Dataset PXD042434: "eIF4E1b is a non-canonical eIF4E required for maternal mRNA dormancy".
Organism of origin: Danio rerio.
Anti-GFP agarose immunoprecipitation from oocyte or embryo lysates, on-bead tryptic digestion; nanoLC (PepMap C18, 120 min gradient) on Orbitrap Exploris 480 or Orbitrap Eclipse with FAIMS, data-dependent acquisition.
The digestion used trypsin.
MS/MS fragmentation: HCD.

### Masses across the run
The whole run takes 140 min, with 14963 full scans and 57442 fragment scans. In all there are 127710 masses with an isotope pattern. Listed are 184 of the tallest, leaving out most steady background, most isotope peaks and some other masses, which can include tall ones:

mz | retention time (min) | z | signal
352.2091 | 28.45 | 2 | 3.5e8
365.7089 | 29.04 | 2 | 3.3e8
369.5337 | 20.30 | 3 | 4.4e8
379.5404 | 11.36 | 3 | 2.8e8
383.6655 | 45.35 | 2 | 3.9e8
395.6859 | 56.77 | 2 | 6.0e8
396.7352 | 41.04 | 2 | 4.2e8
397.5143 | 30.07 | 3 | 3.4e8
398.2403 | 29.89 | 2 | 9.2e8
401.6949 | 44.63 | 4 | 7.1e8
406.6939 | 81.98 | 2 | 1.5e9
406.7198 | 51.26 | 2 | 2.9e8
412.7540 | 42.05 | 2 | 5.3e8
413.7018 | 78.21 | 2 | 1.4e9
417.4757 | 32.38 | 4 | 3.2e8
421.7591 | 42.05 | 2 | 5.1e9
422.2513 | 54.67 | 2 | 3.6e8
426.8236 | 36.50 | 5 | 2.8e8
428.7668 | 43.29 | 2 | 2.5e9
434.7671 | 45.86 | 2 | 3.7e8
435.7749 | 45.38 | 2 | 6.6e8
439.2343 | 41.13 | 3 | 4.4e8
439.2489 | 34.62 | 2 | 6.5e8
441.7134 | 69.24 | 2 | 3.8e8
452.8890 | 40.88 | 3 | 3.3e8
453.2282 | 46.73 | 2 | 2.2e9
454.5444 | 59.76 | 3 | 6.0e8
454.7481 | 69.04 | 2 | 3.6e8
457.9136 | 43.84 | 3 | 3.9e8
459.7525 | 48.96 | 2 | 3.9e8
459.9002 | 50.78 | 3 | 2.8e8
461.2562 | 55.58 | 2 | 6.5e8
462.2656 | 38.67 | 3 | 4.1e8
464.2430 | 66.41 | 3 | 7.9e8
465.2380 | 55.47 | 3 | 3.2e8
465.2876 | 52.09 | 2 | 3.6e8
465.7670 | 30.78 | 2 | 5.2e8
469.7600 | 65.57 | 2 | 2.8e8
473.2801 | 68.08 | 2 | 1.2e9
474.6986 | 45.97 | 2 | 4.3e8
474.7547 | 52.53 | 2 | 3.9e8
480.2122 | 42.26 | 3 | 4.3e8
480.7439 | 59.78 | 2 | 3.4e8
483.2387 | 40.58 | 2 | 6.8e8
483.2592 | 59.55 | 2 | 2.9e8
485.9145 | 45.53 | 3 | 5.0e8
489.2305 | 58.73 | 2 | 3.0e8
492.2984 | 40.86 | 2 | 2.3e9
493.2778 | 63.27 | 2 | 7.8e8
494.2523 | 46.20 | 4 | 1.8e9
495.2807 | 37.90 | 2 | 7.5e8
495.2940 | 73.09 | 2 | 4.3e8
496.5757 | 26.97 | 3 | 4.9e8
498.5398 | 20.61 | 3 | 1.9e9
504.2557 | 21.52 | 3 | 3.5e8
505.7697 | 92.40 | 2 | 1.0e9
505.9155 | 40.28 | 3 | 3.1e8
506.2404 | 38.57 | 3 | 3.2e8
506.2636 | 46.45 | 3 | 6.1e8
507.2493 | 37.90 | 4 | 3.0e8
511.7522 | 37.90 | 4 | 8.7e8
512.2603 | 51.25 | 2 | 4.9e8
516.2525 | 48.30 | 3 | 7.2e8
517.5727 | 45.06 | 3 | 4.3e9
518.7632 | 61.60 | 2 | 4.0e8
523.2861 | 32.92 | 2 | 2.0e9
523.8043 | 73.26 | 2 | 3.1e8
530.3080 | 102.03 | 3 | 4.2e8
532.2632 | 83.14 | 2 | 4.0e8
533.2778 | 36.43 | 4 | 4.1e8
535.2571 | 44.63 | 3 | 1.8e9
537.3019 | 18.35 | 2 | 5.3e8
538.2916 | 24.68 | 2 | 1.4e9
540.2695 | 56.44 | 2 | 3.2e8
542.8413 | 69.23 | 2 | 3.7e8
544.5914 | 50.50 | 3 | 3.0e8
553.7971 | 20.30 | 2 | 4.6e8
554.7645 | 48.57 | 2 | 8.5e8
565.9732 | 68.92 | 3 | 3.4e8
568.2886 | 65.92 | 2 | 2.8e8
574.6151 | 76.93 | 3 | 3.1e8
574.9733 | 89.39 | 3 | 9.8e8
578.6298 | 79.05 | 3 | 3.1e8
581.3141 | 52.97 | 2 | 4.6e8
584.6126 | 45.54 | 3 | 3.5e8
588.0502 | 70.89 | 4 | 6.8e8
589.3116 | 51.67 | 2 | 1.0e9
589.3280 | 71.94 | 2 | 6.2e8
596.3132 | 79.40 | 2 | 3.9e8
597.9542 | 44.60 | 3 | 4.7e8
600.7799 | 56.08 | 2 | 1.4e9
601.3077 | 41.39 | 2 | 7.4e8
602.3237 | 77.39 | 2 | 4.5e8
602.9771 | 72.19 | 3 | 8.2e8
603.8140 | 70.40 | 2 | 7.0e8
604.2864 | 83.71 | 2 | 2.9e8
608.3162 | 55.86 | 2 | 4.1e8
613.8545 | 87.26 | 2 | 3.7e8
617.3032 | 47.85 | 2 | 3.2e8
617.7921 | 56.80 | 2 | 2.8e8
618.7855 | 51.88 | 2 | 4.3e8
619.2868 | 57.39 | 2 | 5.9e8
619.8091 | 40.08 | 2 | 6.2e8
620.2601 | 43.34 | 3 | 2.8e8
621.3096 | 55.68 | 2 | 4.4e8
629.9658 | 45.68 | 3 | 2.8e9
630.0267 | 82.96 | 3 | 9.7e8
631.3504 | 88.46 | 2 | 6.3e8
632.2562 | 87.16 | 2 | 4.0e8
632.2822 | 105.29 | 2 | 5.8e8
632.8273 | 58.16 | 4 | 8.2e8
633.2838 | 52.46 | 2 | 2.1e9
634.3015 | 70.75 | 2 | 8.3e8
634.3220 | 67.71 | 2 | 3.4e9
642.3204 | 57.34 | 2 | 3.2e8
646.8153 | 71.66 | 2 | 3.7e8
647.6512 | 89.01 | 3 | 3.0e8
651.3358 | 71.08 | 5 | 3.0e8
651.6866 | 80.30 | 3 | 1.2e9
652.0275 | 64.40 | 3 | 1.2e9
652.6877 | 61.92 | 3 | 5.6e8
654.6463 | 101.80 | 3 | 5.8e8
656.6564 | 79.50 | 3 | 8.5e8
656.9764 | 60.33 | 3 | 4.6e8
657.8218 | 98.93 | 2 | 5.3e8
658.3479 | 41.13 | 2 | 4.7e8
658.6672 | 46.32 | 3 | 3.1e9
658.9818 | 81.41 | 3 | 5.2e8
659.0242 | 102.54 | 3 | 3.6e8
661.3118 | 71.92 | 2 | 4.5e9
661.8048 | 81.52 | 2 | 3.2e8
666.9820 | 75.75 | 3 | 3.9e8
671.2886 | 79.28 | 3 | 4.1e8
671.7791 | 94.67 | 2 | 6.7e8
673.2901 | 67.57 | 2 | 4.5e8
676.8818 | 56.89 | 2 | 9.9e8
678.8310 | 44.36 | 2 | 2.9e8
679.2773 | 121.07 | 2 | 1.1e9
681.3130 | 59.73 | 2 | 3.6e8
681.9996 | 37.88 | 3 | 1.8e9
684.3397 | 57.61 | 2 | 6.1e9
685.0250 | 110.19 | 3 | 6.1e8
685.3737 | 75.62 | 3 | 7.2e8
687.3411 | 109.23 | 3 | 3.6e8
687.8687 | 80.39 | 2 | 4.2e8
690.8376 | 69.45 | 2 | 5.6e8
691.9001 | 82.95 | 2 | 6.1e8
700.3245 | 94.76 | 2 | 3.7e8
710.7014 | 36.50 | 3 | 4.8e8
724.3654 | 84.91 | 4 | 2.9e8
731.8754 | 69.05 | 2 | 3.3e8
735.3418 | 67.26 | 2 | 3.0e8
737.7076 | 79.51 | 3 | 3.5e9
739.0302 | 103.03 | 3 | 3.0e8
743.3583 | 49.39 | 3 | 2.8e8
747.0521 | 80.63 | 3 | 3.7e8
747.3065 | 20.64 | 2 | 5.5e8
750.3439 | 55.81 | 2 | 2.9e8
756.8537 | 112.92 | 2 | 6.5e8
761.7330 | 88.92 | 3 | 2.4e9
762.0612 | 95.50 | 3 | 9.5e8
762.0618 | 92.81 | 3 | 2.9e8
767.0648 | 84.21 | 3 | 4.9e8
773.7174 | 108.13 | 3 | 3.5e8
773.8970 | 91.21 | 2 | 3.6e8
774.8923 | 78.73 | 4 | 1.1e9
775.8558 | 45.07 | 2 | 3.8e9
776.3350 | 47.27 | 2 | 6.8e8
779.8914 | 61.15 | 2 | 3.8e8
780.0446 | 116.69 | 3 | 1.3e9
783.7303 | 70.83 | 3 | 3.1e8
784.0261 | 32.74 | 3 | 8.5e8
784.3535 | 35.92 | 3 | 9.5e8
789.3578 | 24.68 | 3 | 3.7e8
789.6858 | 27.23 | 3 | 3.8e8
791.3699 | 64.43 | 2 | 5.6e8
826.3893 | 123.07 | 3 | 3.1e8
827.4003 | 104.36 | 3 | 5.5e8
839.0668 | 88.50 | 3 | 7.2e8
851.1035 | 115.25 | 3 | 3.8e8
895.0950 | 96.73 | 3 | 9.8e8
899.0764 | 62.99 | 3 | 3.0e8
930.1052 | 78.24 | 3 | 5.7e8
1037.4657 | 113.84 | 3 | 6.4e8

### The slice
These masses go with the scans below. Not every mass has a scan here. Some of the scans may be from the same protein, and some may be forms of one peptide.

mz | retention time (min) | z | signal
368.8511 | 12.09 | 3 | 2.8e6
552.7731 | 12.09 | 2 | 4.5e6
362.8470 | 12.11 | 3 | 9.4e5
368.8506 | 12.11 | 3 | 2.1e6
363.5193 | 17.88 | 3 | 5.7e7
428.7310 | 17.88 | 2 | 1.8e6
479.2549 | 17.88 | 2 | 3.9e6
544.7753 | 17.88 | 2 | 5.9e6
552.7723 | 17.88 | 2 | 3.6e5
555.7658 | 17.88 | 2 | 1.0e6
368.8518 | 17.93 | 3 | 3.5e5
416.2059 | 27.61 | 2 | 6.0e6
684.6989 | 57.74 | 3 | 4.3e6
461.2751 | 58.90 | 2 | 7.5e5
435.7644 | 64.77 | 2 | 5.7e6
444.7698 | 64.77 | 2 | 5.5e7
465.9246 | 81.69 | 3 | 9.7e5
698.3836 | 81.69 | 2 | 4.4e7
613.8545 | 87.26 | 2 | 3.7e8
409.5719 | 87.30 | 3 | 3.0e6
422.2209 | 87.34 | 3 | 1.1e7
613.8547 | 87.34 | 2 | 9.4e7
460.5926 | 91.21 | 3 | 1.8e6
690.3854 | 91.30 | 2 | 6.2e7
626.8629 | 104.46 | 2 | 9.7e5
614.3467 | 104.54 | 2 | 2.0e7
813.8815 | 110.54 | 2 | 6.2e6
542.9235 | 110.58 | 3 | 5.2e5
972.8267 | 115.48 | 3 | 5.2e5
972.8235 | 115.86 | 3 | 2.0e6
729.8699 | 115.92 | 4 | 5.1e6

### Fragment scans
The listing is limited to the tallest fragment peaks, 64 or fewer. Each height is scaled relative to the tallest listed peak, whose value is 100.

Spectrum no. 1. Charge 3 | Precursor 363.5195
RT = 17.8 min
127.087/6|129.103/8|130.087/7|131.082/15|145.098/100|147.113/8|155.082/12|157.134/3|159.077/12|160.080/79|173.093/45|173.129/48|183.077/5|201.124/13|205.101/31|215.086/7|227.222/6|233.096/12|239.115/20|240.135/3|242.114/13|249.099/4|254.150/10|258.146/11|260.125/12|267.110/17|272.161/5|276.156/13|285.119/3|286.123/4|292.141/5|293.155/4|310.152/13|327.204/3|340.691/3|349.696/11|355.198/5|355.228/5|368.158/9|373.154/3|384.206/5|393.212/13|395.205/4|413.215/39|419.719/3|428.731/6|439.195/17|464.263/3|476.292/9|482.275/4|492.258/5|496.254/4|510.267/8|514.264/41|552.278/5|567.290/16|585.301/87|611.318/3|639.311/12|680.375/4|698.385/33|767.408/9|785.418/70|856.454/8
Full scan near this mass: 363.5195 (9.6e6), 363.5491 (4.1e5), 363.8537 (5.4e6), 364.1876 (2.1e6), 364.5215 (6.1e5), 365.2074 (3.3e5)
Fragment assignments: y1 +K = 147.113; y2 +E = 276.156; y3 +H = 413.215; y4 +T = 514.264; y5 +A = 585.301; y5^2 = 293.155; y6 +L = 698.385; y6^2 = 349.696; y7 +S = 785.418; y7^2 = 393.212; y8 +A = 856.454; y8^2 = 428.731; b2 +MT = 233.096; y1-18 = 129.103; y1-17 = 130.087; y2-18 = 258.146; y3-18 = 395.205; y4-18 = 496.254; y5-18 = 567.290; y6-18 = 680.375; y6-18^2 = 340.691; y7-18 = 767.408; y7-18^2 = 384.206; b2-18 = 215.086; b3-18 = 286.123; b4-18 = 373.154; a2 = 205.101; int(AS-28) = 131.082; int(TA-28) = 145.098; int(TA-18) = 155.082; int(AS) = 159.077; int(TA) = 173.093; int(SL-28) = 173.129; int(SL) = 201.124; int(TH) = 239.115; int(TAS-18) = 242.114; int(HE-18) = 249.099; int(ASL-18) = 254.150; int(TAS) = 260.125; int(HE) = 267.110; int(ASL) = 272.161; int(ATH-18) = 292.141; int(ATH) = 310.152; int(THE) = 368.158; int(ATHE) = 439.195
Peptide: MTASLATHEK
Reliability: very high

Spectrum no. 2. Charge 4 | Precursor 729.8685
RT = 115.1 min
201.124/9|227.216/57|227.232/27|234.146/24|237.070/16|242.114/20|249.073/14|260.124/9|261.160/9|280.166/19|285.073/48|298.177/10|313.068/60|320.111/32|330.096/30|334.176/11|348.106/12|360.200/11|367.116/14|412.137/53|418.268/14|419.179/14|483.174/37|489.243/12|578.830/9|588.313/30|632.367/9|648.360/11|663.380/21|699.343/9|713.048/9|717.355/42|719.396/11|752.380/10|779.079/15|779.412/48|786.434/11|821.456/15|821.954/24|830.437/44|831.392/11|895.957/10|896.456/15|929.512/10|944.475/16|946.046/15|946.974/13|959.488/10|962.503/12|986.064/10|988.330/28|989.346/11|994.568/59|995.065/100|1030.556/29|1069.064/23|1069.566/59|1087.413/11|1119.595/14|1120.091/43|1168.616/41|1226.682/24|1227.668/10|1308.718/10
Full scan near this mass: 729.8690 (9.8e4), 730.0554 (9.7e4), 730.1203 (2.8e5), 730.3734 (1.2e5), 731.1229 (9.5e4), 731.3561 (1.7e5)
Fragment assignments: y2 +SK = 234.146; y4 +AI = 418.268; y6 +TE = 648.360; y7 +A = 719.396; y7^2 = 360.200; y12 = 1308.718; y17^2 = 946.046; y18^2 +P = 994.568; y18^3 = 663.380; y19^2 +C[+45.9877] = 1069.064; y19^3 = 713.048; y20^2 +T = 1119.595; y21^3 +P = 779.079; b2 +YC[+45.9877] = 313.068; b3 +V = 412.137; b4 +A = 483.174; y4-17^2 = 201.124; a2 = 285.073; int(VPT-18) = 280.166; int(VPT) = 298.177; int(C[+45.9877]VA) = 320.111; int(PTC[+45.9877]-18) = 330.096; int(PTC[+45.9877]) = 348.106; int(C[+45.9877]VAV) = 419.179; y18^2+i = 995.065
Peptide: YC[+45.9877]VAVPTC[+45.9877]PAELLRPIHEIATEAISK
Reliability: high

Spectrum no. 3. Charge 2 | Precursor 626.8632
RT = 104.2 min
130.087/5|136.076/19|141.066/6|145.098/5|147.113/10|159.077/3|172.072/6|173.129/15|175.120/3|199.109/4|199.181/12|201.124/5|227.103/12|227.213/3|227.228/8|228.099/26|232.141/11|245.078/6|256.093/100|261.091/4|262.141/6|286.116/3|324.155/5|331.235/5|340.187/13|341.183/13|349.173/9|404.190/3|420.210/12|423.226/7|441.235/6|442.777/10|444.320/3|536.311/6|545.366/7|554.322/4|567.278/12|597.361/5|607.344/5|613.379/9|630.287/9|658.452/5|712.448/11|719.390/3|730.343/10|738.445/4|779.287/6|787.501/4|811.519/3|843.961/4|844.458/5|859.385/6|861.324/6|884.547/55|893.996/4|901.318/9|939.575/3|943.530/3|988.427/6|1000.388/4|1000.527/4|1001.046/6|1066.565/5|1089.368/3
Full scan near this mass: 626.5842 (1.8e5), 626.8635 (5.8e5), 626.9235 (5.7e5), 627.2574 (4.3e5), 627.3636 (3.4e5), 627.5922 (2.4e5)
Fragment assignments: y1 +K = 147.113; y3 +AL = 331.235; y4 +L = 444.320; y5 +T = 545.366; y6 +I = 658.452; y7 +E = 787.501; y8 +P = 884.547; y8^2 = 442.777; b1 +(+26.02)-N = 141.066; b2 +D = 256.093; y1-17 = 130.087; a2 = 228.099; a3 = 341.183; int(PE-28) = 199.109; int(PE) = 227.103; int(IPE) = 340.187; int(PEIT) = 441.235; int(PEITL) = 554.322
Peptide: (+26.02)-NDIPEITLALK
Reliability: high

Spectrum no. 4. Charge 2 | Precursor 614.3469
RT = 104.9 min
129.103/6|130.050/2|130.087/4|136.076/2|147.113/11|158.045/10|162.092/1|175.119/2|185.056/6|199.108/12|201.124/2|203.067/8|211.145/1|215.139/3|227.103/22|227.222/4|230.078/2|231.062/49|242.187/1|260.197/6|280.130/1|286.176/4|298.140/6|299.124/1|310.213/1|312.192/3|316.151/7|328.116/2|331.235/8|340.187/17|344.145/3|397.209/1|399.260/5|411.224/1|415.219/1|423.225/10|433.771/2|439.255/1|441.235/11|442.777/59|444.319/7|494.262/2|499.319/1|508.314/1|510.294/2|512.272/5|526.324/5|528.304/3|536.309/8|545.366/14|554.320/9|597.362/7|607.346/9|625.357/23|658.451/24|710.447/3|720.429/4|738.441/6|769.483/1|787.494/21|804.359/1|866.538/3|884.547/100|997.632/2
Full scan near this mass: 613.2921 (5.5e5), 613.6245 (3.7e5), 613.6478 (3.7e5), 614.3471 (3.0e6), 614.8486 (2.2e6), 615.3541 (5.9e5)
Relative to scan 3, this peptide measures about 25.03 Da lighter. Shared peaks include that scan's y1, y3, y4, y5, y6, y7, y8 and y8^2. Moved by the same mass: scan 3's b2 to 231.062.
Fragment assignments: y1 +K = 147.113; y2 +L = 260.197; y3 +A = 331.235; y4 +L = 444.319; y5 +T = 545.366; y6 +I = 658.451; y7 +E = 787.494; y8 +P = 884.547; y8^2 = 442.777; y9 +I = 997.632; y9^2 = 499.319; b2 +N(+0.98)D = 231.062; b3 +I = 344.145; y1-18 = 129.103; y1-17 = 130.087; y2-18 = 242.187; y7-18 = 769.483; y8-18 = 866.538; y8-18^2 = 433.771; a2 = 203.067; a3 = 316.151; int(PE-28) = 199.108; int(IP) = 211.145; int(IT) = 215.139; int(PE) = 227.103; int(TLA) = 286.176; int(IPE) = 340.187; int(ITLA) = 399.260; int(PEIT) = 441.235; int(PEITL) = 554.320; int(PEITLA) = 625.357
Peptide: N(+0.98)DIPEITLALK
Reliability: very high

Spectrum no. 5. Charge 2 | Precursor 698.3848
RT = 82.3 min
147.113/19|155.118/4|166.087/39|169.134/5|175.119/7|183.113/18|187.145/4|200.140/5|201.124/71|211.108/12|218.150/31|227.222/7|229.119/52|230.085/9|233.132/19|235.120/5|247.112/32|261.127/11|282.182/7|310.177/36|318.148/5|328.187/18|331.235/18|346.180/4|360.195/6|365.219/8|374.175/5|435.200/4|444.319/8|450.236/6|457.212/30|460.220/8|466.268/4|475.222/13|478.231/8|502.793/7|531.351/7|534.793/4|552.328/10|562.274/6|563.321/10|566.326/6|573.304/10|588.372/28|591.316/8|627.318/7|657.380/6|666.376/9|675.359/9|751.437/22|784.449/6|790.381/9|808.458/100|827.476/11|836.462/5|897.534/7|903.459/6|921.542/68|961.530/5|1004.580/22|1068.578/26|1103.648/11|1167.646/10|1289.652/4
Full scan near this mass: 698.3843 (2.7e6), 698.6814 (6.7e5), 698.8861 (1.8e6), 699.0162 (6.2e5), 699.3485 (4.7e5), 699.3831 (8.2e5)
Fragment assignments: y1 +K = 147.113; y2 +A = 218.150; y3 +I = 331.235; y4 +L = 444.319; y5 +S = 531.351; y6 +G = 588.372; y7 +Y = 751.437; y8 +G = 808.458; y9 +L = 921.542; y10 +M(+15.99) = 1068.578; y10^2 = 534.793; y11 +V = 1167.646; b2 +EV = 229.119; b3 +V = 328.187; b4 +M(+15.99) = 475.222; y2-18 = 200.140; y10-64 = 1004.580; y10-64^2 = 502.793; y11-64 = 1103.648; b2-18 = 211.108; b3-18 = 310.177; b4-18 = 457.212; b6-18 = 627.318; b7-18 = 790.381; a2 = 201.124; int(M(+15.99)L-28) = 233.132; int(VM(+15.99)) = 247.112; int(M(+15.99)L) = 261.127; int(M(+15.99)LG) = 318.148; int(VVM(+15.99)) = 346.180; int(VM(+15.99)L) = 360.195
Peptide: EVVM(+15.99)LGYGSLIAK
Reliability: very high

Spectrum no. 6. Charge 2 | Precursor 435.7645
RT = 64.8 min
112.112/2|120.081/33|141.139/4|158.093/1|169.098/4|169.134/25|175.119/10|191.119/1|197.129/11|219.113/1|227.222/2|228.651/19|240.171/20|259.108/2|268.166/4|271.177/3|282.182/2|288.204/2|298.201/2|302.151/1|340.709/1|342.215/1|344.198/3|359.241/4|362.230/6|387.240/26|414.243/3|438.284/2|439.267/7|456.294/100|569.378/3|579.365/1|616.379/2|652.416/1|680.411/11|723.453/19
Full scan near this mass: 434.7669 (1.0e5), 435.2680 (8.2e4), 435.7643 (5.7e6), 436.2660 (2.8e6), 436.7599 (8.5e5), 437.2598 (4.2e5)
Fragment assignments: y1 +R = 175.119; y2 +L = 288.204; y3 +A = 359.241; y4 +P = 456.294; y4^2 = 228.651; y5 +I = 569.378; y6 +T(-18.01) = 652.416; y7 +A = 723.453; y7^2 = 362.230; b2 +FA = 219.113; b3 +T(-18.01) = 302.151; y1-17 = 158.093; y2-17 = 271.177; y3-17 = 342.215; y4-18 = 438.284; y4-17 = 439.267; a2 = 191.119; int(PA) = 169.098; int(T(-18.01)I-28) = 169.134; int(T(-18.01)I) = 197.129; int(AT(-18.01)I) = 268.166; int(IPA) = 282.182; Imm-F = 120.081
Peptide: FAT(-18.01)IPALR
Reliability: high

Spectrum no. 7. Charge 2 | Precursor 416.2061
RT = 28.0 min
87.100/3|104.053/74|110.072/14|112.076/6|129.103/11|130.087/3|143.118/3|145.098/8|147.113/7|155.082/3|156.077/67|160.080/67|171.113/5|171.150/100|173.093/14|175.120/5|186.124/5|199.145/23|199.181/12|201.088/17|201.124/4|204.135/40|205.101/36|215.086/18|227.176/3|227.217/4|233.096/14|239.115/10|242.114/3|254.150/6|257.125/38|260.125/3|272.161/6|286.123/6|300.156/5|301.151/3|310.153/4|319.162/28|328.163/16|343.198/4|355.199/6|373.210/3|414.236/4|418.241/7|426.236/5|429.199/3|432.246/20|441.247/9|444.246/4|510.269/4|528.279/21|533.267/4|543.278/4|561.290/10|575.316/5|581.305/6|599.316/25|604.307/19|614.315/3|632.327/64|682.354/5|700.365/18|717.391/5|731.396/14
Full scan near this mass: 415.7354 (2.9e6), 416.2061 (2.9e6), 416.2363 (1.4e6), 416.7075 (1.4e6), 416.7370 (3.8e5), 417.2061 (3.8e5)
Relative to scan 1, the neutral mass is about 257.14 Da lighter. Recurring here: that scan's b2. Shifted by that mass: scan 1's y3 to 156.077 (y1 here), y4 to 257.125 (y2 here), y5 to 328.163 (y3 here), y6 to 441.247 (y4 here), y7 to 528.279 (y5 here).
Fragment assignments: y1 +H = 156.077; y2 +T = 257.125; y3 +A = 328.163; y4 +L = 441.247; y5 +S = 528.279; y6 +A = 599.316; y7 +T = 700.365; b2 +MT = 233.096; y2-18 = 239.115; y3-18 = 310.153; y5-18 = 510.269; y6-18 = 581.305; y7-18 = 682.354; b2-18 = 215.086; b3-18 = 286.123; a2 = 205.101; int(TA-28) = 145.098; int(TA-18) = 155.082; int(TA) = 173.093; int(SL) = 201.124; int(TAS-18) = 242.114; int(ASL-18) = 254.150; int(TAS) = 260.125; int(ASL) = 272.161; int(ASLA) = 343.198; int(TASL) = 373.210; Imm-M = 104.053; Imm-H = 110.072
Peptide: MTASLATH
Reliability: very high

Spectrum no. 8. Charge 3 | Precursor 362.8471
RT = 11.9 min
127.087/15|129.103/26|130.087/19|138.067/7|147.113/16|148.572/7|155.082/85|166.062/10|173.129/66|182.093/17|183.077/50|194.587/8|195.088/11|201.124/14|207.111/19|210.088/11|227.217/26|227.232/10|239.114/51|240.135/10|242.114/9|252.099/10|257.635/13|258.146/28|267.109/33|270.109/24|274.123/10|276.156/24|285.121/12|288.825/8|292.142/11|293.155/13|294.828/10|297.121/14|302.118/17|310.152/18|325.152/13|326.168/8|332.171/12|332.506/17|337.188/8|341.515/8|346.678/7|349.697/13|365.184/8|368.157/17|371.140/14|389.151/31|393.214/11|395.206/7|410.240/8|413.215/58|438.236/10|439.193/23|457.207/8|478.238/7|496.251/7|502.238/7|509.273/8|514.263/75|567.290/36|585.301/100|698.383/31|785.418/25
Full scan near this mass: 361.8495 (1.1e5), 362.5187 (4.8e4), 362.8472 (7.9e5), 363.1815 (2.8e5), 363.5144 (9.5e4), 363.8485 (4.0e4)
Relative to scan 1, this peptide measures about 2.02 Da lighter. The peaks in common include that scan's y3, y4, y5, y5^2, y6, y6^2, y7 and y7^2.
Fragment assignments: y1 +K = 147.113; y2 +E = 276.156; y3 +H = 413.215; y3^2 = 207.111; y4 +T = 514.263; y4^2 = 257.635; y5 +A = 585.301; y5^2 = 293.155; y6 +L = 698.383; y6^2 = 349.697; y7 +S = 785.418; y7^2 = 393.214; b3 +M(+15.99)T(-18.01)A = 302.118; b4 +S = 389.151; b5 +L = 502.238; y1-18 = 129.103; y1-17 = 130.087; y2-18 = 258.146; y3-18 = 395.206; y4-18 = 496.251; y5-18 = 567.290; b4-64 = 325.152; b4-18 = 371.140; b5-64 = 438.236; b6-64 = 509.273; a3 = 274.123; precursor-64^3 = 341.515; int(T(-18.01)A-28) = 127.087; int(T(-18.01)A) = 155.082; int(SL-28) = 173.129; int(SL) = 201.124; int(TH) = 239.114; int(T(-18.01)AS) = 242.114; int(HE) = 267.109; int(ATH-18) = 292.142; int(ATH) = 310.152; int(THE) = 368.157; int(ATHE) = 439.193
Peptide: M(+15.99)T(-18.01)ASLATHEK
Reliability: high

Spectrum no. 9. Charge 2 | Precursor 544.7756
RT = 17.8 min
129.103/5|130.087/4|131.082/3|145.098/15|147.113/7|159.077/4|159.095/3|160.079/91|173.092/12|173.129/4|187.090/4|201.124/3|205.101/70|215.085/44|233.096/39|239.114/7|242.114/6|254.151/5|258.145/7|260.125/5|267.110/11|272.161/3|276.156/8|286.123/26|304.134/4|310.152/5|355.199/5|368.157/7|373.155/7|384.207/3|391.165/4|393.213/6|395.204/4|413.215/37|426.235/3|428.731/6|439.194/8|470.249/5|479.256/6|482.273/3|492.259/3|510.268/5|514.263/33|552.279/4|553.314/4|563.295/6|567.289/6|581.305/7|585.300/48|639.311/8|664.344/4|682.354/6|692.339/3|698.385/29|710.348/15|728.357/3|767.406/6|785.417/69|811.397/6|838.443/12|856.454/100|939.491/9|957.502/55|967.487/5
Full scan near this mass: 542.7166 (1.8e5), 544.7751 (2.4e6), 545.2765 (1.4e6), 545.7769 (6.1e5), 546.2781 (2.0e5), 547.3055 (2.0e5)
Same neutral mass as scan 1, in a different charge state and at about the same time. Shared peaks include scan 1's y3, y4, y5, y6, y7, y7^2, y8 and y8^2.
Fragment assignments: y1 +K = 147.113; y2 +E = 276.156; y3 +H = 413.215; y4 +T = 514.263; y5 +A = 585.300; y6 +L = 698.385; y7 +S = 785.417; y7^2 = 393.213; y8 +A = 856.454; y8^2 = 428.731; y9 +T = 957.502; y9^2 = 479.256; b2 +MT = 233.096; b3 +A = 304.134; b4 +S = 391.165; y1-18 = 129.103; y1-17 = 130.087; y2-18 = 258.145; y3-18 = 395.204; y5-18 = 567.289; y7-18 = 767.406; y7-18^2 = 384.207; y8-18 = 838.443; y9-18 = 939.491; y9-18^2 = 470.249; b2-18 = 215.085; b3-18 = 286.123; b4-18 = 373.155; a2 = 205.101; int(AS-28) = 131.082; int(TA-28) = 145.098; int(AS) = 159.077; int(TA) = 173.092; int(SL-28) = 173.129; int(SL) = 201.124; int(TH) = 239.114; int(TAS-18) = 242.114; int(ASL-18) = 254.151; int(TAS) = 260.125; int(HE) = 267.110; int(ASL) = 272.161; int(ATH) = 310.152; int(THE) = 368.157; int(ATHE) = 439.194
Peptide: MTASLATHEK
Reliability: very high

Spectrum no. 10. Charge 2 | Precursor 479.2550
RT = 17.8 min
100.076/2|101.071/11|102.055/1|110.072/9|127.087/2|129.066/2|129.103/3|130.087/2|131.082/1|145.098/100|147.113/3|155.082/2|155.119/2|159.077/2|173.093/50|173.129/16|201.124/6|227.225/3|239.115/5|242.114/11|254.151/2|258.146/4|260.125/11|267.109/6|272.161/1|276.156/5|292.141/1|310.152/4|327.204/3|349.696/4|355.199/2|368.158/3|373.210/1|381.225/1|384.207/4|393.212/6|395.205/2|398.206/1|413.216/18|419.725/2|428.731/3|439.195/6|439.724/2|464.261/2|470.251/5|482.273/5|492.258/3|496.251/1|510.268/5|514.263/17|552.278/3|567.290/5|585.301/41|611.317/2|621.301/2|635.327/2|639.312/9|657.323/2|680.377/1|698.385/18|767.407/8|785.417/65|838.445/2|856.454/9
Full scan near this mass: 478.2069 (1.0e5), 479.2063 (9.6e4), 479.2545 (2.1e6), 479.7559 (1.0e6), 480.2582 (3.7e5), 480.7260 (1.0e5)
Against scan 9, this peptide measures about 131.04 Da lighter. The two peak together, so the shorter may have broken off the longer in the ion source. Recurring here: that scan's y3, y4, y5, y6, y7, y7^2, y8 and y8^2. Shifted by that mass: scan 9's b3 to 173.093 (b2 here), b4 to 260.125 (b3 here).
Fragment assignments: y1 +K = 147.113; y2 +E = 276.156; y3 +H = 413.216; y4 +T = 514.263; y5 +A = 585.301; y6 +L = 698.385; y6^2 = 349.696; y7 +S = 785.417; y7^2 = 393.212; y8 +A = 856.454; y8^2 = 428.731; b2 +TA = 173.093; b3 +S = 260.125; b4 +L = 373.210; y1-18 = 129.103; y1-17 = 130.087; y2-18 = 258.146; y3-18 = 395.205; y4-18 = 496.251; y5-18 = 567.290; y6-18 = 680.377; y7-18 = 767.407; y7-18^2 = 384.207; y8-18 = 838.445; y8-18^2 = 419.725; b2-18 = 155.082; b3-18 = 242.114; b4-18 = 355.199; a2 = 145.098; precursor-18^2 = 470.251; int(AS-28) = 131.082; int(AS) = 159.077; int(SL-28) = 173.129; int(SL) = 201.124; int(TH) = 239.115; int(ASL-18) = 254.151; int(HE) = 267.109; int(ASL) = 272.161; int(ATH-18) = 292.141; int(ATH) = 310.152; int(THE) = 368.158; int(ATHE) = 439.195; Imm-E = 102.055; Imm-H = 110.072
Peptide: TASLATHEK
Reliability: very high

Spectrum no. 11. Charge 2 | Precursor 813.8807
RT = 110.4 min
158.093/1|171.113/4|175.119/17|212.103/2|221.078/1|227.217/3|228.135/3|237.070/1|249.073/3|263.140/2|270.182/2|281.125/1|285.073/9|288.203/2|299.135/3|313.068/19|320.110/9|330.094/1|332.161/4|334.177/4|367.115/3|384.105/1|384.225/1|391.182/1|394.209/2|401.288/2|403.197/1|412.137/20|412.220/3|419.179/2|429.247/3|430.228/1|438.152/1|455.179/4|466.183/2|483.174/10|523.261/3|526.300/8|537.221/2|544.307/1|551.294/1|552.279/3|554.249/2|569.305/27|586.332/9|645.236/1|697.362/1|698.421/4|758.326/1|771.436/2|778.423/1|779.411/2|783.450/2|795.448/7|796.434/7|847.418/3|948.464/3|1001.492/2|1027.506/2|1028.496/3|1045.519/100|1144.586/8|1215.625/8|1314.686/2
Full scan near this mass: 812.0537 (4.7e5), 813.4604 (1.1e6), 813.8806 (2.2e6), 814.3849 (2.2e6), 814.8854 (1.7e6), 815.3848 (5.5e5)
Compared with scan 2, this peptide measures about 1289.70 Da lighter. The peaks in common include that scan's b2, b3 and b4.
Fragment assignments: y1 +R = 175.119; y2 +L = 288.203; y3 +L = 401.288; y6 +PAE = 698.421; y7 +C[+45.9877] = 847.418; y8 +T = 948.464; y9 +P = 1045.519; y9^2 = 523.261; y10 +V = 1144.586; y11 +A = 1215.625; y12 +V = 1314.686; b2 +YC[+45.9877] = 313.068; b3 +V = 412.137; b4 +A = 483.174; y1-17 = 158.093; y9-18 = 1027.506; y9-17 = 1028.496; a2 = 285.073; a4 = 455.179; int(VA) = 171.113; int(C[+45.9877]V-28) = 221.078; int(C[+45.9877]V) = 249.073; int(VAV) = 270.182; int(C[+45.9877]VA) = 320.110; int(C[+45.9877]VAV) = 419.179; int(PTC[+45.9877]PAE) = 645.236
Peptide: YC[+45.9877]VAVPTC[+45.9877]PAELLR
Reliability: high

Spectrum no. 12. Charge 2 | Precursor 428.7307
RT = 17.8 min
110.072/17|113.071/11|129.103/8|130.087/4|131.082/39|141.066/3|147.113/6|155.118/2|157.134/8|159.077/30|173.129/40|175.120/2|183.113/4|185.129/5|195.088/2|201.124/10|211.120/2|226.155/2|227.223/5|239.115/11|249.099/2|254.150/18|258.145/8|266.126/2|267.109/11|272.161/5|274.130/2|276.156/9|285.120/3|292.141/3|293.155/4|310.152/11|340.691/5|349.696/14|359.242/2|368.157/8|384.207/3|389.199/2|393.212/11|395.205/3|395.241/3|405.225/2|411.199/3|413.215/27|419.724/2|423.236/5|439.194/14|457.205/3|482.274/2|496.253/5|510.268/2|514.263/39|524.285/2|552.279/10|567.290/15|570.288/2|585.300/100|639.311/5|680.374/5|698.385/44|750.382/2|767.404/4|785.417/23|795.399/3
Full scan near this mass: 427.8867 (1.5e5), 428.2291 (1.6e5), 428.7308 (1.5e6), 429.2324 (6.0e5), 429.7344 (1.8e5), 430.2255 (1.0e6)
Relative to scan 10, the neutral mass is about 101.05 Da lighter. The two peak together, so the shorter may have broken off the longer in the ion source. Recurring here: scan 10's y2, y3, y4, y5, y6, y6^2, y7 and y7^2. Moved by the same mass: scan 10's b3 to 159.077 (b2 here), b4 to 272.161 (b3 here).
Fragment assignments: y1 +K = 147.113; y2 +E = 276.156; y3 +H = 413.215; y4 +T = 514.263; y5 +A = 585.300; y5^2 = 293.155; y6 +L = 698.385; y6^2 = 349.696; y7 +S = 785.417; y7^2 = 393.212; b2 +AS = 159.077; b3 +L = 272.161; y1-18 = 129.103; y1-17 = 130.087; y2-18 = 258.145; y3-18 = 395.205; y4-18 = 496.253; y5-18 = 567.290; y6-18 = 680.374; y6-18^2 = 340.691; y7-18 = 767.404; y7-18^2 = 384.207; b2-18 = 141.066; b3-18 = 254.150; a2 = 131.082; precursor-18^2 = 419.724; int(LA-28) = 157.134; int(SL-28) = 173.129; int(SL-18) = 183.113; int(LA) = 185.129; int(SL) = 201.124; int(TH-28) = 211.120; int(TH) = 239.115; int(HE-18) = 249.099; int(HE) = 267.109; int(ATH-18) = 292.141; int(ATH) = 310.152; int(THE) = 368.157; int(LATH) = 423.236; int(ATHE) = 439.194; Imm-H = 110.072
Peptide: ASLATHEK
Reliability: very high

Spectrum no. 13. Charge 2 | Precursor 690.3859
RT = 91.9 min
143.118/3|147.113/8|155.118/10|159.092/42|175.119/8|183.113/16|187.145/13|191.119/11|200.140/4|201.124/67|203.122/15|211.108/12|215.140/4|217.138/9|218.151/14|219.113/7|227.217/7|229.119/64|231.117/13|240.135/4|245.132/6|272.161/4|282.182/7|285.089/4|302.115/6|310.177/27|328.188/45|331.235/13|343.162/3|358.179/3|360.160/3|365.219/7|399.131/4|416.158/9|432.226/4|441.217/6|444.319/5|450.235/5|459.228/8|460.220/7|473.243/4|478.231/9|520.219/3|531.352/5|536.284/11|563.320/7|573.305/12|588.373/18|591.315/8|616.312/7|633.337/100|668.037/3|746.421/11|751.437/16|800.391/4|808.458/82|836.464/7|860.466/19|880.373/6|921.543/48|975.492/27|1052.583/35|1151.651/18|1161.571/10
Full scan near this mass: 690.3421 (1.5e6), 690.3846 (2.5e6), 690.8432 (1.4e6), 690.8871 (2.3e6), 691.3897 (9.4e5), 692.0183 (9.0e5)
Relative to scan 5, the neutral mass is about 16.00 Da lighter. Recurring here: scan 5's y2, y3, y4, y5, y6, y7, y8 and y9. Moved by the same mass: that scan's b4 to 459.228, y10 to 1052.583, y11 to 1151.651.
Fragment assignments: y1 +K = 147.113; y2 +A = 218.151; y3 +I = 331.235; y4 +L = 444.319; y5 +S = 531.352; y6 +G = 588.373; y7 +Y = 751.437; y8 +G = 808.458; y9 +L = 921.543; y10 +M = 1052.583; y11 +V = 1151.651; b2 +EV = 229.119; b3 +V = 328.188; b4 +M = 459.228; y2-18 = 200.140; b2-18 = 211.108; b3-18 = 310.177; b4-18 = 441.217; a2 = 201.124; int(VM-28) = 203.122; int(ML-28) = 217.138; int(VM) = 231.117; int(ML) = 245.132
Peptide: EVVMLGYGSLIAK
Reliability: very high
Likely also present: FAWDNLPPYTR, 2+, precursor 690.34. Ions: y1 = 175.119; b2 = 219.113; b4 = 520.219; y4 = 536.284; y5 = 633.337; y6 = 746.421; y7 = 860.466; y8 = 975.492; y9 = 1161.571

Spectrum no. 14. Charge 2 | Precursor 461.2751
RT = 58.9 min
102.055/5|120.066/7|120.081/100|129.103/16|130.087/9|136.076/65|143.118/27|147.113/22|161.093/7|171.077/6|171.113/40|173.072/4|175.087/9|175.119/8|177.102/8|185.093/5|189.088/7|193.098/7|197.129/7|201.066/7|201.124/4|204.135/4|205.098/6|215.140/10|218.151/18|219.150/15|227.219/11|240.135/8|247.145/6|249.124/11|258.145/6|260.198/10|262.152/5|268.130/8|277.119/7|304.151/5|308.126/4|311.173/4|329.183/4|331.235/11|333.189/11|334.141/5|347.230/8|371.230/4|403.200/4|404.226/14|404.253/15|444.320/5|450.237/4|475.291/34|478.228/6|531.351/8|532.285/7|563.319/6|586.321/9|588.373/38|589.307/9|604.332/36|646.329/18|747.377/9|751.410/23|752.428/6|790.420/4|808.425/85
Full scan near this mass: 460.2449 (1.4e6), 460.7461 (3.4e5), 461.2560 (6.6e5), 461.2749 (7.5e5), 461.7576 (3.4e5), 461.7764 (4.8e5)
Relative to scan 13, this peptide measures about 458.22 Da lighter. Recurring here: that scan's y1, y2, y3, y4, y5 and y6.
Fragment assignments: y1 +K = 147.113; y2 +A = 218.151; y3 +I = 331.235; y4 +L = 444.320; y5 +S = 531.351; y6 +G = 588.373; b2 +LG = 171.113; b5 +YGS = 478.228; y1-18 = 129.103; y1-17 = 130.087; y2-17 = 201.124; a2 = 143.118; a5 = 450.237; int(GSL-18) = 240.135; int(GSL) = 258.145; int(YGS) = 308.126; int(GSLI) = 371.230; Imm-Y = 136.076
Peptide: LGYGSLIAK
Reliability: very high

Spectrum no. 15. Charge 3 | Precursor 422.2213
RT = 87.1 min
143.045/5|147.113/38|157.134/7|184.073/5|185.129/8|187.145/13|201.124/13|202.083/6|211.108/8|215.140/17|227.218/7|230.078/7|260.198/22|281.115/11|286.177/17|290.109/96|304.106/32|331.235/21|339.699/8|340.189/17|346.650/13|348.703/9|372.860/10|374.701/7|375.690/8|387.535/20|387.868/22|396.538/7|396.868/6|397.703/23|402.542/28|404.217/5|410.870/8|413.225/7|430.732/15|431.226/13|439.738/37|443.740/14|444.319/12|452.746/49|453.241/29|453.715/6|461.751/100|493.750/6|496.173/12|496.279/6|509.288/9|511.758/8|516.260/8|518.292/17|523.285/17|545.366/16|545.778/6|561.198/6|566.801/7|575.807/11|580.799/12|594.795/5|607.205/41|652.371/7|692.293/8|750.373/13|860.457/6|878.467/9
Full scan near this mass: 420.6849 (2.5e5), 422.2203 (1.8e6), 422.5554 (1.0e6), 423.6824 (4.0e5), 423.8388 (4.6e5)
Relative to scan 3, the neutral mass is about 11.93 Da heavier. Shared peaks include that scan's y1, y3, y4 and y5.
Fragment assignments: y1 +K = 147.113; y2 +L = 260.198; y3 +A = 331.235; y4 +L = 444.319; y5 +T = 545.366; y7^2 +E(+37.95)I = 413.225; y8^2 +P = 461.751; y9^2 +I = 518.292; y10^2 +D = 575.807; b2 +ND = 230.078; b5 +IPE(+37.95) = 607.205; y7-18^2 = 404.217; y8-18^2 = 452.746; y8-17^2 = 453.241; y9-18^2 = 509.288; y10-18^2 = 566.801; a2 = 202.083; int(TLA) = 286.177
Peptide: NDIPEITLALK + a calcium ion in place of two protons (+37.947 Da) (site open)
Reliability: high

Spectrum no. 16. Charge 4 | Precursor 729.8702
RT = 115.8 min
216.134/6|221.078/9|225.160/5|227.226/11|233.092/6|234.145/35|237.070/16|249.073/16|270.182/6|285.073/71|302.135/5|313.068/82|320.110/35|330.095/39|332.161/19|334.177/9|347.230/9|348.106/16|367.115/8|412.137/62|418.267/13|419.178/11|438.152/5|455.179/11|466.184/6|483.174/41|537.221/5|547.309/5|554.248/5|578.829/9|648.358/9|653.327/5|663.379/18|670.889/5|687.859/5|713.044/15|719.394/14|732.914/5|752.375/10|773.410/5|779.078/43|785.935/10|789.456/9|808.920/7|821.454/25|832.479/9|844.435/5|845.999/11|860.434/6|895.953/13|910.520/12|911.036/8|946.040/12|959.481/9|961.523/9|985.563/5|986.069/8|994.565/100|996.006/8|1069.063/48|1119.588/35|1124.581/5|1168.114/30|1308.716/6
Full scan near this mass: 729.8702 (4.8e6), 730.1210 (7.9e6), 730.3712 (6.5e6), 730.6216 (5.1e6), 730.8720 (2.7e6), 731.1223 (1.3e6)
Same precursor as scan 2. Shared peaks include that scan's y12, y17^2, y18^2, y18^3, y19^2, y19^3, y20^2 and y21^3.
Fragment assignments: y2 +SK = 234.145; y3 +I = 347.230; y4 +A = 418.267; y5 +E = 547.309; y6 +T = 648.358; y7 +A = 719.394; y8 +I = 832.479; y9 +E = 961.523; y12 +PIH = 1308.716; y13^2 +R = 732.914; y14^2 +L = 789.456; y15^2 +L = 845.999; y16^2 +E = 910.520; y17^2 +A = 946.040; y18^2 +P = 994.565; y18^3 = 663.379; y19^2 +C[+45.9877] = 1069.063; y19^3 = 713.044; y20^2 +T = 1119.588; y21^2 +P = 1168.114; y21^3 = 779.078; b2 +YC[+45.9877] = 313.068; b3 +V = 412.137; b4 +A = 483.174; y2-18 = 216.134; y18-18^2 = 985.563; a2 = 285.073; a4 = 455.179; int(C[+45.9877]V-28) = 221.078; int(C[+45.9877]V) = 249.073; int(VAV) = 270.182; int(ATE) = 302.135; int(C[+45.9877]VA) = 320.110; int(PTC[+45.9877]-18) = 330.095; int(PTC[+45.9877]) = 348.106; int(C[+45.9877]VAV) = 419.178; y18-18^2+i = 986.069
Peptide: YC[+45.9877]VAVPTC[+45.9877]PAELLRPIHEIATEAISK
Reliability: high

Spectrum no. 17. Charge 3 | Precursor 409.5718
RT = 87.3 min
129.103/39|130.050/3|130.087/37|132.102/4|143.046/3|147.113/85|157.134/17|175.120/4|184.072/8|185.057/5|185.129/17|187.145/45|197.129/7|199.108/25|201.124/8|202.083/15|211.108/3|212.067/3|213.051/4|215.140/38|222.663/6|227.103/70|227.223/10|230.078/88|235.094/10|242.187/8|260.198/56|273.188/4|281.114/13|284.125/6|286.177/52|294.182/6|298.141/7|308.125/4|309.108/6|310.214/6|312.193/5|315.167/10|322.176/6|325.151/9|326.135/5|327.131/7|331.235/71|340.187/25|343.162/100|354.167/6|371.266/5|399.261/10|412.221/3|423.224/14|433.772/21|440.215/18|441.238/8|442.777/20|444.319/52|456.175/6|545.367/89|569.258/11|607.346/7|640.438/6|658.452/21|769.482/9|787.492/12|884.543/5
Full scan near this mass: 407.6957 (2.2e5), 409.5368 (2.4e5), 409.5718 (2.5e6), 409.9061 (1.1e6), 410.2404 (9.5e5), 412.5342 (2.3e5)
Against scan 4, this peptide measures about 0.99 Da lighter. Shared peaks include that scan's y2, y3, y4, y5, y6, y7, y8 and y8^2. Moved by the same mass: scan 4's b2 to 230.078, b3 to 343.162.
Fragment assignments: y1 +K = 147.113; y2 +L = 260.198; y3 +A = 331.235; y4 +L = 444.319; y4^2 = 222.663; y5 +T = 545.367; y5^2 = 273.188; y6 +I = 658.452; y7 +E = 787.492; y8 +P = 884.543; y8^2 = 442.777; b2 +ND = 230.078; b3 +I = 343.162; b4 +P = 440.215; b5 +E = 569.258; y1-18 = 129.103; y1-17 = 130.087; y2-18 = 242.187; y6-18 = 640.438; y7-18 = 769.482; y8-18^2 = 433.772; b2-18 = 212.067; b2-17 = 213.051; b3-18 = 325.151; b3-17 = 326.135; a2 = 202.083; a3 = 315.167; a4 = 412.221; int(LA-28) = 157.134; int(LA) = 185.129; int(IT-28) = 187.145; int(IT-18) = 197.129; int(PE-28) = 199.108; int(IT) = 215.140; int(PE) = 227.103; int(TLA) = 286.177; int(IPE-18) = 322.176; int(IPE) = 340.187; int(ITLA) = 399.261; int(PEIT) = 441.238
Peptide: NDIPEITLALK
Reliability: very high

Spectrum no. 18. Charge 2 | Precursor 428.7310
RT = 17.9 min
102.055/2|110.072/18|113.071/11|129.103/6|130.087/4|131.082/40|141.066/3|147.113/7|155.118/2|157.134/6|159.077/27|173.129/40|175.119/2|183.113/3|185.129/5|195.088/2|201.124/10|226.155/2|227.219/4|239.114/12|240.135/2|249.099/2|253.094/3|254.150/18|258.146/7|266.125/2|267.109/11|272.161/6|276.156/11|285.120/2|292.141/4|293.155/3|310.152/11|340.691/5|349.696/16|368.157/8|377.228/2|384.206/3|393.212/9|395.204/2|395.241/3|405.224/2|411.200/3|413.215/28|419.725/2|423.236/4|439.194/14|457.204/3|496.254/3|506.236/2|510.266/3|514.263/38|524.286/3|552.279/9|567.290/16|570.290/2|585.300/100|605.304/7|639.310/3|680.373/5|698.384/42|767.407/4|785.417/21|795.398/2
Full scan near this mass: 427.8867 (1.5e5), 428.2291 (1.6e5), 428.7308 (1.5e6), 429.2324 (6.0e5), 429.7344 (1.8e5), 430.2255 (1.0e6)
The same precursor as scan 12 and at about the same time. The peaks in common include that scan's y3, y4, y5, y5^2, y6, y6^2, y7 and y7^2.
Fragment assignments: y1 +K = 147.113; y2 +E = 276.156; y3 +H = 413.215; y4 +T = 514.263; y5 +A = 585.300; y5^2 = 293.155; y6 +L = 698.384; y6^2 = 349.696; y7 +S = 785.417; y7^2 = 393.212; b2 +AS = 159.077; b3 +L = 272.161; y1-18 = 129.103; y1-17 = 130.087; y2-18 = 258.146; y3-18 = 395.204; y4-18 = 496.254; y5-18 = 567.290; y6-18 = 680.373; y6-18^2 = 340.691; y7-18 = 767.407; y7-18^2 = 384.206; b2-18 = 141.066; b3-18 = 254.150; a2 = 131.082; precursor-18^2 = 419.725; int(LA-28) = 157.134; int(SL-28) = 173.129; int(SL-18) = 183.113; int(LA) = 185.129; int(SL) = 201.124; int(TH) = 239.114; int(HE-18) = 249.099; int(HE) = 267.109; int(ATH-18) = 292.141; int(ATH) = 310.152; int(THE) = 368.157; int(LATH) = 423.236; int(ATHE) = 439.194; Imm-E = 102.055; Imm-H = 110.072
Peptide: ASLATHEK
Reliability: very high

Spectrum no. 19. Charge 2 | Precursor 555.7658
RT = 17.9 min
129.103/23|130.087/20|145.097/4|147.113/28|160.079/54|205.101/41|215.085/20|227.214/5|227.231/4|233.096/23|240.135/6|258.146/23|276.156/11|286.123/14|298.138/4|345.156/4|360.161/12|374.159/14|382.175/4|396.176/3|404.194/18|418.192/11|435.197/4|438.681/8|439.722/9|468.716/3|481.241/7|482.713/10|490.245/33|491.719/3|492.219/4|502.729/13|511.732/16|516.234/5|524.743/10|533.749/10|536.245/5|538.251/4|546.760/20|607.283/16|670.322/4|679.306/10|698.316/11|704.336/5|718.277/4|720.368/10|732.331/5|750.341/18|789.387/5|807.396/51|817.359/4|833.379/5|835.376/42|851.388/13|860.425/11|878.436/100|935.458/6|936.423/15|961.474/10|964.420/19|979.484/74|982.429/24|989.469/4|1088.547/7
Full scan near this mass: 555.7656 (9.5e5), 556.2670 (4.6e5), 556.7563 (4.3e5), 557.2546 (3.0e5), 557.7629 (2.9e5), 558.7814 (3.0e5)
Fragment assignments: no assignments
Peptide: no reliable match

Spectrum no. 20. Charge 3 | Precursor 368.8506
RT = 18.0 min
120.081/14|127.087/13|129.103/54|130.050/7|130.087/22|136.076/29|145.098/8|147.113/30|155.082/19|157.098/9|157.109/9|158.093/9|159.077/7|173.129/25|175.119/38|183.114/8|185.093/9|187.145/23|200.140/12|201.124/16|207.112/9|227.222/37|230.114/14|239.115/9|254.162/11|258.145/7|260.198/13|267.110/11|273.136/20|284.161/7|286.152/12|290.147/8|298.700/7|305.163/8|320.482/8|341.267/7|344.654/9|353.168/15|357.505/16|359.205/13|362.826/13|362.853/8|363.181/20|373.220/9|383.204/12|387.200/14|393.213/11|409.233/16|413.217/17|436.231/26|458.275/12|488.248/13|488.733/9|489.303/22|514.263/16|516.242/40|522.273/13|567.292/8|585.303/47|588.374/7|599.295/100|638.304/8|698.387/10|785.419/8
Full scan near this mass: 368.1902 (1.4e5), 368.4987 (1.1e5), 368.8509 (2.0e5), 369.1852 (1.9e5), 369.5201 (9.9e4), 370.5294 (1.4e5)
Against scan 1, the neutral mass is about 15.99 Da heavier. Recurring here: that scan's y1, y3, y4, y5, y6, y7 and y7^2.
Fragment assignments: y1 +K = 147.113; y3 +HE = 413.217; y3^2 = 207.112; y4 +T = 514.263; y5 +A = 585.303; y6 +L = 698.387; y7 +S = 785.419; y7^2 = 393.213; y1-18 = 129.103; y1-17 = 130.087; y2-18 = 258.145; y5-18 = 567.292; b2-64 = 185.093; precursor-18^3 = 362.853; precursor-17^3 = 363.181
Peptide: M(+15.99)TASLATHEK
Reliability: very high
Likely also present: RETEVTQLK, 3+, precursor 368.54. Ions: y2 = 260.198; b2 = 286.152; b3 = 387.200; y4 = 489.303; b4 = 516.242; y5 = 588.374

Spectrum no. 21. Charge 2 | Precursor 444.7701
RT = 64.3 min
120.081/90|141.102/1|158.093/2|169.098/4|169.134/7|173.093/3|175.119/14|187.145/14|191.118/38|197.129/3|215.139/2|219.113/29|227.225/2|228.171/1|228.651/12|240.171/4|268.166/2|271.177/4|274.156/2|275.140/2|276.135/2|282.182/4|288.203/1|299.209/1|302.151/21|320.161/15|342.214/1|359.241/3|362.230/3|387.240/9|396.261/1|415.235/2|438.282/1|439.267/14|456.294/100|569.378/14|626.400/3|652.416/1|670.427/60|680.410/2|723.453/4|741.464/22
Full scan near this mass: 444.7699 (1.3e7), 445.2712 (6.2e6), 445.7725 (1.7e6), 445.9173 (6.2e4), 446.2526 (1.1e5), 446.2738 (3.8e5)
Against scan 6, this peptide measures about 18.01 Da heavier. Shared peaks include scan 6's b2, y1, y2, y3, y4, y4^2 and y5. Moved by the same mass: scan 6's b3 to 320.161, y6 to 670.427, y7 to 741.464.
Fragment assignments: y1 +R = 175.119; y2 +L = 288.203; y3 +A = 359.241; y4 +P = 456.294; y4^2 = 228.651; y5 +I = 569.378; y6 +T = 670.427; y7 +A = 741.464; b2 +FA = 219.113; b3 +T = 320.161; y1-17 = 158.093; y2-17 = 271.177; y3-17 = 342.214; y4-18 = 438.282; y4-17 = 439.267; y6-18 = 652.416; y7-18 = 723.453; y7-18^2 = 362.230; b3-18 = 302.151; b4-18 = 415.235; a2 = 191.118; int(PA-28) = 141.102; int(PA) = 169.098; int(AT) = 173.093; int(TI-28) = 187.145; int(TI-18) = 197.129; int(TI) = 215.139; int(IPA) = 282.182; Imm-F = 120.081
Peptide: FATIPALR
Reliability: very high

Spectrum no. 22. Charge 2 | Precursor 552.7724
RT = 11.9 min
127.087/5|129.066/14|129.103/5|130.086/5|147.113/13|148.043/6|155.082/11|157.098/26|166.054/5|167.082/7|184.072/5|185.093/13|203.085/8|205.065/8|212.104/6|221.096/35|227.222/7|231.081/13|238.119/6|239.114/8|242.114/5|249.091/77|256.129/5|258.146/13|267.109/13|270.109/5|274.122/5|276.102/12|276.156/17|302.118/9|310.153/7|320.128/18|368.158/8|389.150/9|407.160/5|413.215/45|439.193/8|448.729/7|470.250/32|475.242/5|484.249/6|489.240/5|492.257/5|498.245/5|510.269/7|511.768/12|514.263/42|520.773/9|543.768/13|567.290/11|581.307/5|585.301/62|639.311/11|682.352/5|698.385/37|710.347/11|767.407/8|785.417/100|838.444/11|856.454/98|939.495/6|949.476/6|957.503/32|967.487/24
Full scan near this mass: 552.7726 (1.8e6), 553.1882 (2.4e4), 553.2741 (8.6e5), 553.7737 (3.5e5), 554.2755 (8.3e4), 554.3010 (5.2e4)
Same neutral mass as scan 20, in a different charge state, but 6 min earlier. The peaks in common include scan 20's y1, y3, y4, y5, y6 and y7.
Fragment assignments: y1 +K = 147.113; y2 +E = 276.156; y3 +H = 413.215; y4 +T = 514.263; y5 +A = 585.301; y6 +L = 698.385; y7 +S = 785.417; y8 +A = 856.454; y9 +T = 957.503; b2 +M(+15.99)T = 249.091; b3 +A = 320.128; b4 +S = 407.160; y1-18 = 129.103; y1-17 = 130.086; y2-18 = 258.146; y5-18 = 567.290; y7-18 = 767.407; y8-18 = 838.444; y9-18 = 939.495; y9-18^2 = 470.250; b2-64 = 185.093; b2-18 = 231.081; b3-64 = 256.129; b3-18 = 302.118; b4-18 = 389.150; a2 = 221.096; precursor-64^2 = 520.773; precursor-18^2 = 543.768; int(TH) = 239.114; int(HE) = 267.109; int(ATH) = 310.153; int(THE) = 368.158; int(ATHE) = 439.193
Peptide: M(+15.99)TASLATHEK
Reliability: very high

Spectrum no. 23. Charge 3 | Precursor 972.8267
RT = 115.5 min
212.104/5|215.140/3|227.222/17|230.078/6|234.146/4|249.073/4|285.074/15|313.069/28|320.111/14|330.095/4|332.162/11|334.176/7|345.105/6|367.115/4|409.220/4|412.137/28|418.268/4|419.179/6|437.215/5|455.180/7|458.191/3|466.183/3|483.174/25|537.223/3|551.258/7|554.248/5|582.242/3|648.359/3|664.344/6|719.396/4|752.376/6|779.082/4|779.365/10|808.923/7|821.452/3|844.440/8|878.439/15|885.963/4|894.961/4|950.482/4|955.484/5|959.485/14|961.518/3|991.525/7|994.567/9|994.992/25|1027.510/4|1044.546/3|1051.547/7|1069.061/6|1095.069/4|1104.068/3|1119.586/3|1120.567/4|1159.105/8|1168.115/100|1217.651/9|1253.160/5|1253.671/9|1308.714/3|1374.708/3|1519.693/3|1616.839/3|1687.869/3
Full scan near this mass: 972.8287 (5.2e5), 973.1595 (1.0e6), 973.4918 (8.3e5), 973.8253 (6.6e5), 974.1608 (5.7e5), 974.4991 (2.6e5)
Same neutral mass as scan 16, at another charge and at about the same time. The peaks in common include that scan's y6, y7, y9, y12, y18^2, y19^2, y20^2 and y21^2.
Fragment assignments: y2 +SK = 234.146; y4 +AI = 418.268; y6 +TE = 648.359; y7 +A = 719.396; y9 +EI = 961.518; y12 +PIH = 1308.714; y18^2 = 994.567; y19^2 +C[+45.9877] = 1069.061; y20^2 +T = 1119.586; y21^2 +P = 1168.115; y22^2 +V = 1217.651; y23^2 +A = 1253.160; b2 +YC[+45.9877] = 313.069; b3 +V = 412.137; b4 +A = 483.174; b5 +V = 582.242; y21-18^2 = 1159.105; a2 = 285.074; a4 = 455.180; a5 = 554.248; int(C[+45.9877]V) = 249.073; int(C[+45.9877]VA) = 320.111; int(C[+45.9877]VAV) = 419.179; y23^2+i = 1253.671
Peptide: YC[+45.9877]VAVPTC[+45.9877]PAELLRPIHEIATEAISK
Reliability: high

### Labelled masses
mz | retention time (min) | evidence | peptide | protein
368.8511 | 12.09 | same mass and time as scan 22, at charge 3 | M(+15.99)TASLATHEK | vtg1
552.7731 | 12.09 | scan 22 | M(+15.99)TASLATHEK | vtg1
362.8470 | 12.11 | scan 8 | M(+15.99)T(-18.01)ASLATHEK | vtg1
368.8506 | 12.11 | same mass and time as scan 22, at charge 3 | M(+15.99)TASLATHEK | vtg1
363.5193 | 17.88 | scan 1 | MTASLATHEK | vtg1
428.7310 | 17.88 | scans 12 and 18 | ASLATHEK | vtg1
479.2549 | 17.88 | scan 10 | TASLATHEK | vtg1
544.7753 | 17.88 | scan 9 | MTASLATHEK | vtg1
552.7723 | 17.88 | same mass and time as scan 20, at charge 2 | M(+15.99)TASLATHEK | vtg1
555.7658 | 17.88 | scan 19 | no label | -
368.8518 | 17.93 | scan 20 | M(+15.99)TASLATHEK | vtg1
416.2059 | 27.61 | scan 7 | MTASLATH | vtg1
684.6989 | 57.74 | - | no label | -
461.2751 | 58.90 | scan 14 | LGYGSLIAK | vtg1
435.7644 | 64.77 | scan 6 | FAT(-18.01)IPALR | vtg1
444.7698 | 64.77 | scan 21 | FATIPALR | vtg1
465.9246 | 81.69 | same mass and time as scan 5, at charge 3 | EVVM(+15.99)LGYGSLIAK | vtg1
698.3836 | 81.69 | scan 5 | EVVM(+15.99)LGYGSLIAK | vtg1
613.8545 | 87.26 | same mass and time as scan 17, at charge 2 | NDIPEITLALK | vtg1
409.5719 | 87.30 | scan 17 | NDIPEITLALK | vtg1
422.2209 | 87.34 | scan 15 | NDIPEITLALK with a calcium ion in place of two protons (+37.947 Da); the site is not settled | vtg1
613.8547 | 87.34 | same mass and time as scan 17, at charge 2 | NDIPEITLALK | vtg1
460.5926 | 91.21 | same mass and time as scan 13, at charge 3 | EVVMLGYGSLIAK | vtg1
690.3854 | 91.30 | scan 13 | EVVMLGYGSLIAK | vtg1
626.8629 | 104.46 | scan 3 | (+26.02)-NDIPEITLALK | vtg1
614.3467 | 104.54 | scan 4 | N(+0.98)DIPEITLALK | vtg1
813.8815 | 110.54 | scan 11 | YC[+45.9877]VAVPTC[+45.9877]PAELLR | vtg1
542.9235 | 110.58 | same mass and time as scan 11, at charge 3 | YC[+45.9877]VAVPTC[+45.9877]PAELLR | vtg1
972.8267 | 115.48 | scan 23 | YC[+45.9877]VAVPTC[+45.9877]PAELLRPIHEIATEAISK | vtg1
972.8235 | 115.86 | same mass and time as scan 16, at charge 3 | YC[+45.9877]VAVPTC[+45.9877]PAELLRPIHEIATEAISK | vtg1
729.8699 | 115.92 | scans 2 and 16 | YC[+45.9877]VAVPTC[+45.9877]PAELLRPIHEIATEAISK | vtg1

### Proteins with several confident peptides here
- Scans 1, 2, 3, 4, 5, 6, 7, 8, 9, 10, 11, 12, 13, 14, 15, 16, 17, 18, 20, 21, 22 and 23: 10 peptides of Vitellogenin 1 (vtg1, Q1LWN2). These scans cover residues 415-482 of its 1362 residues.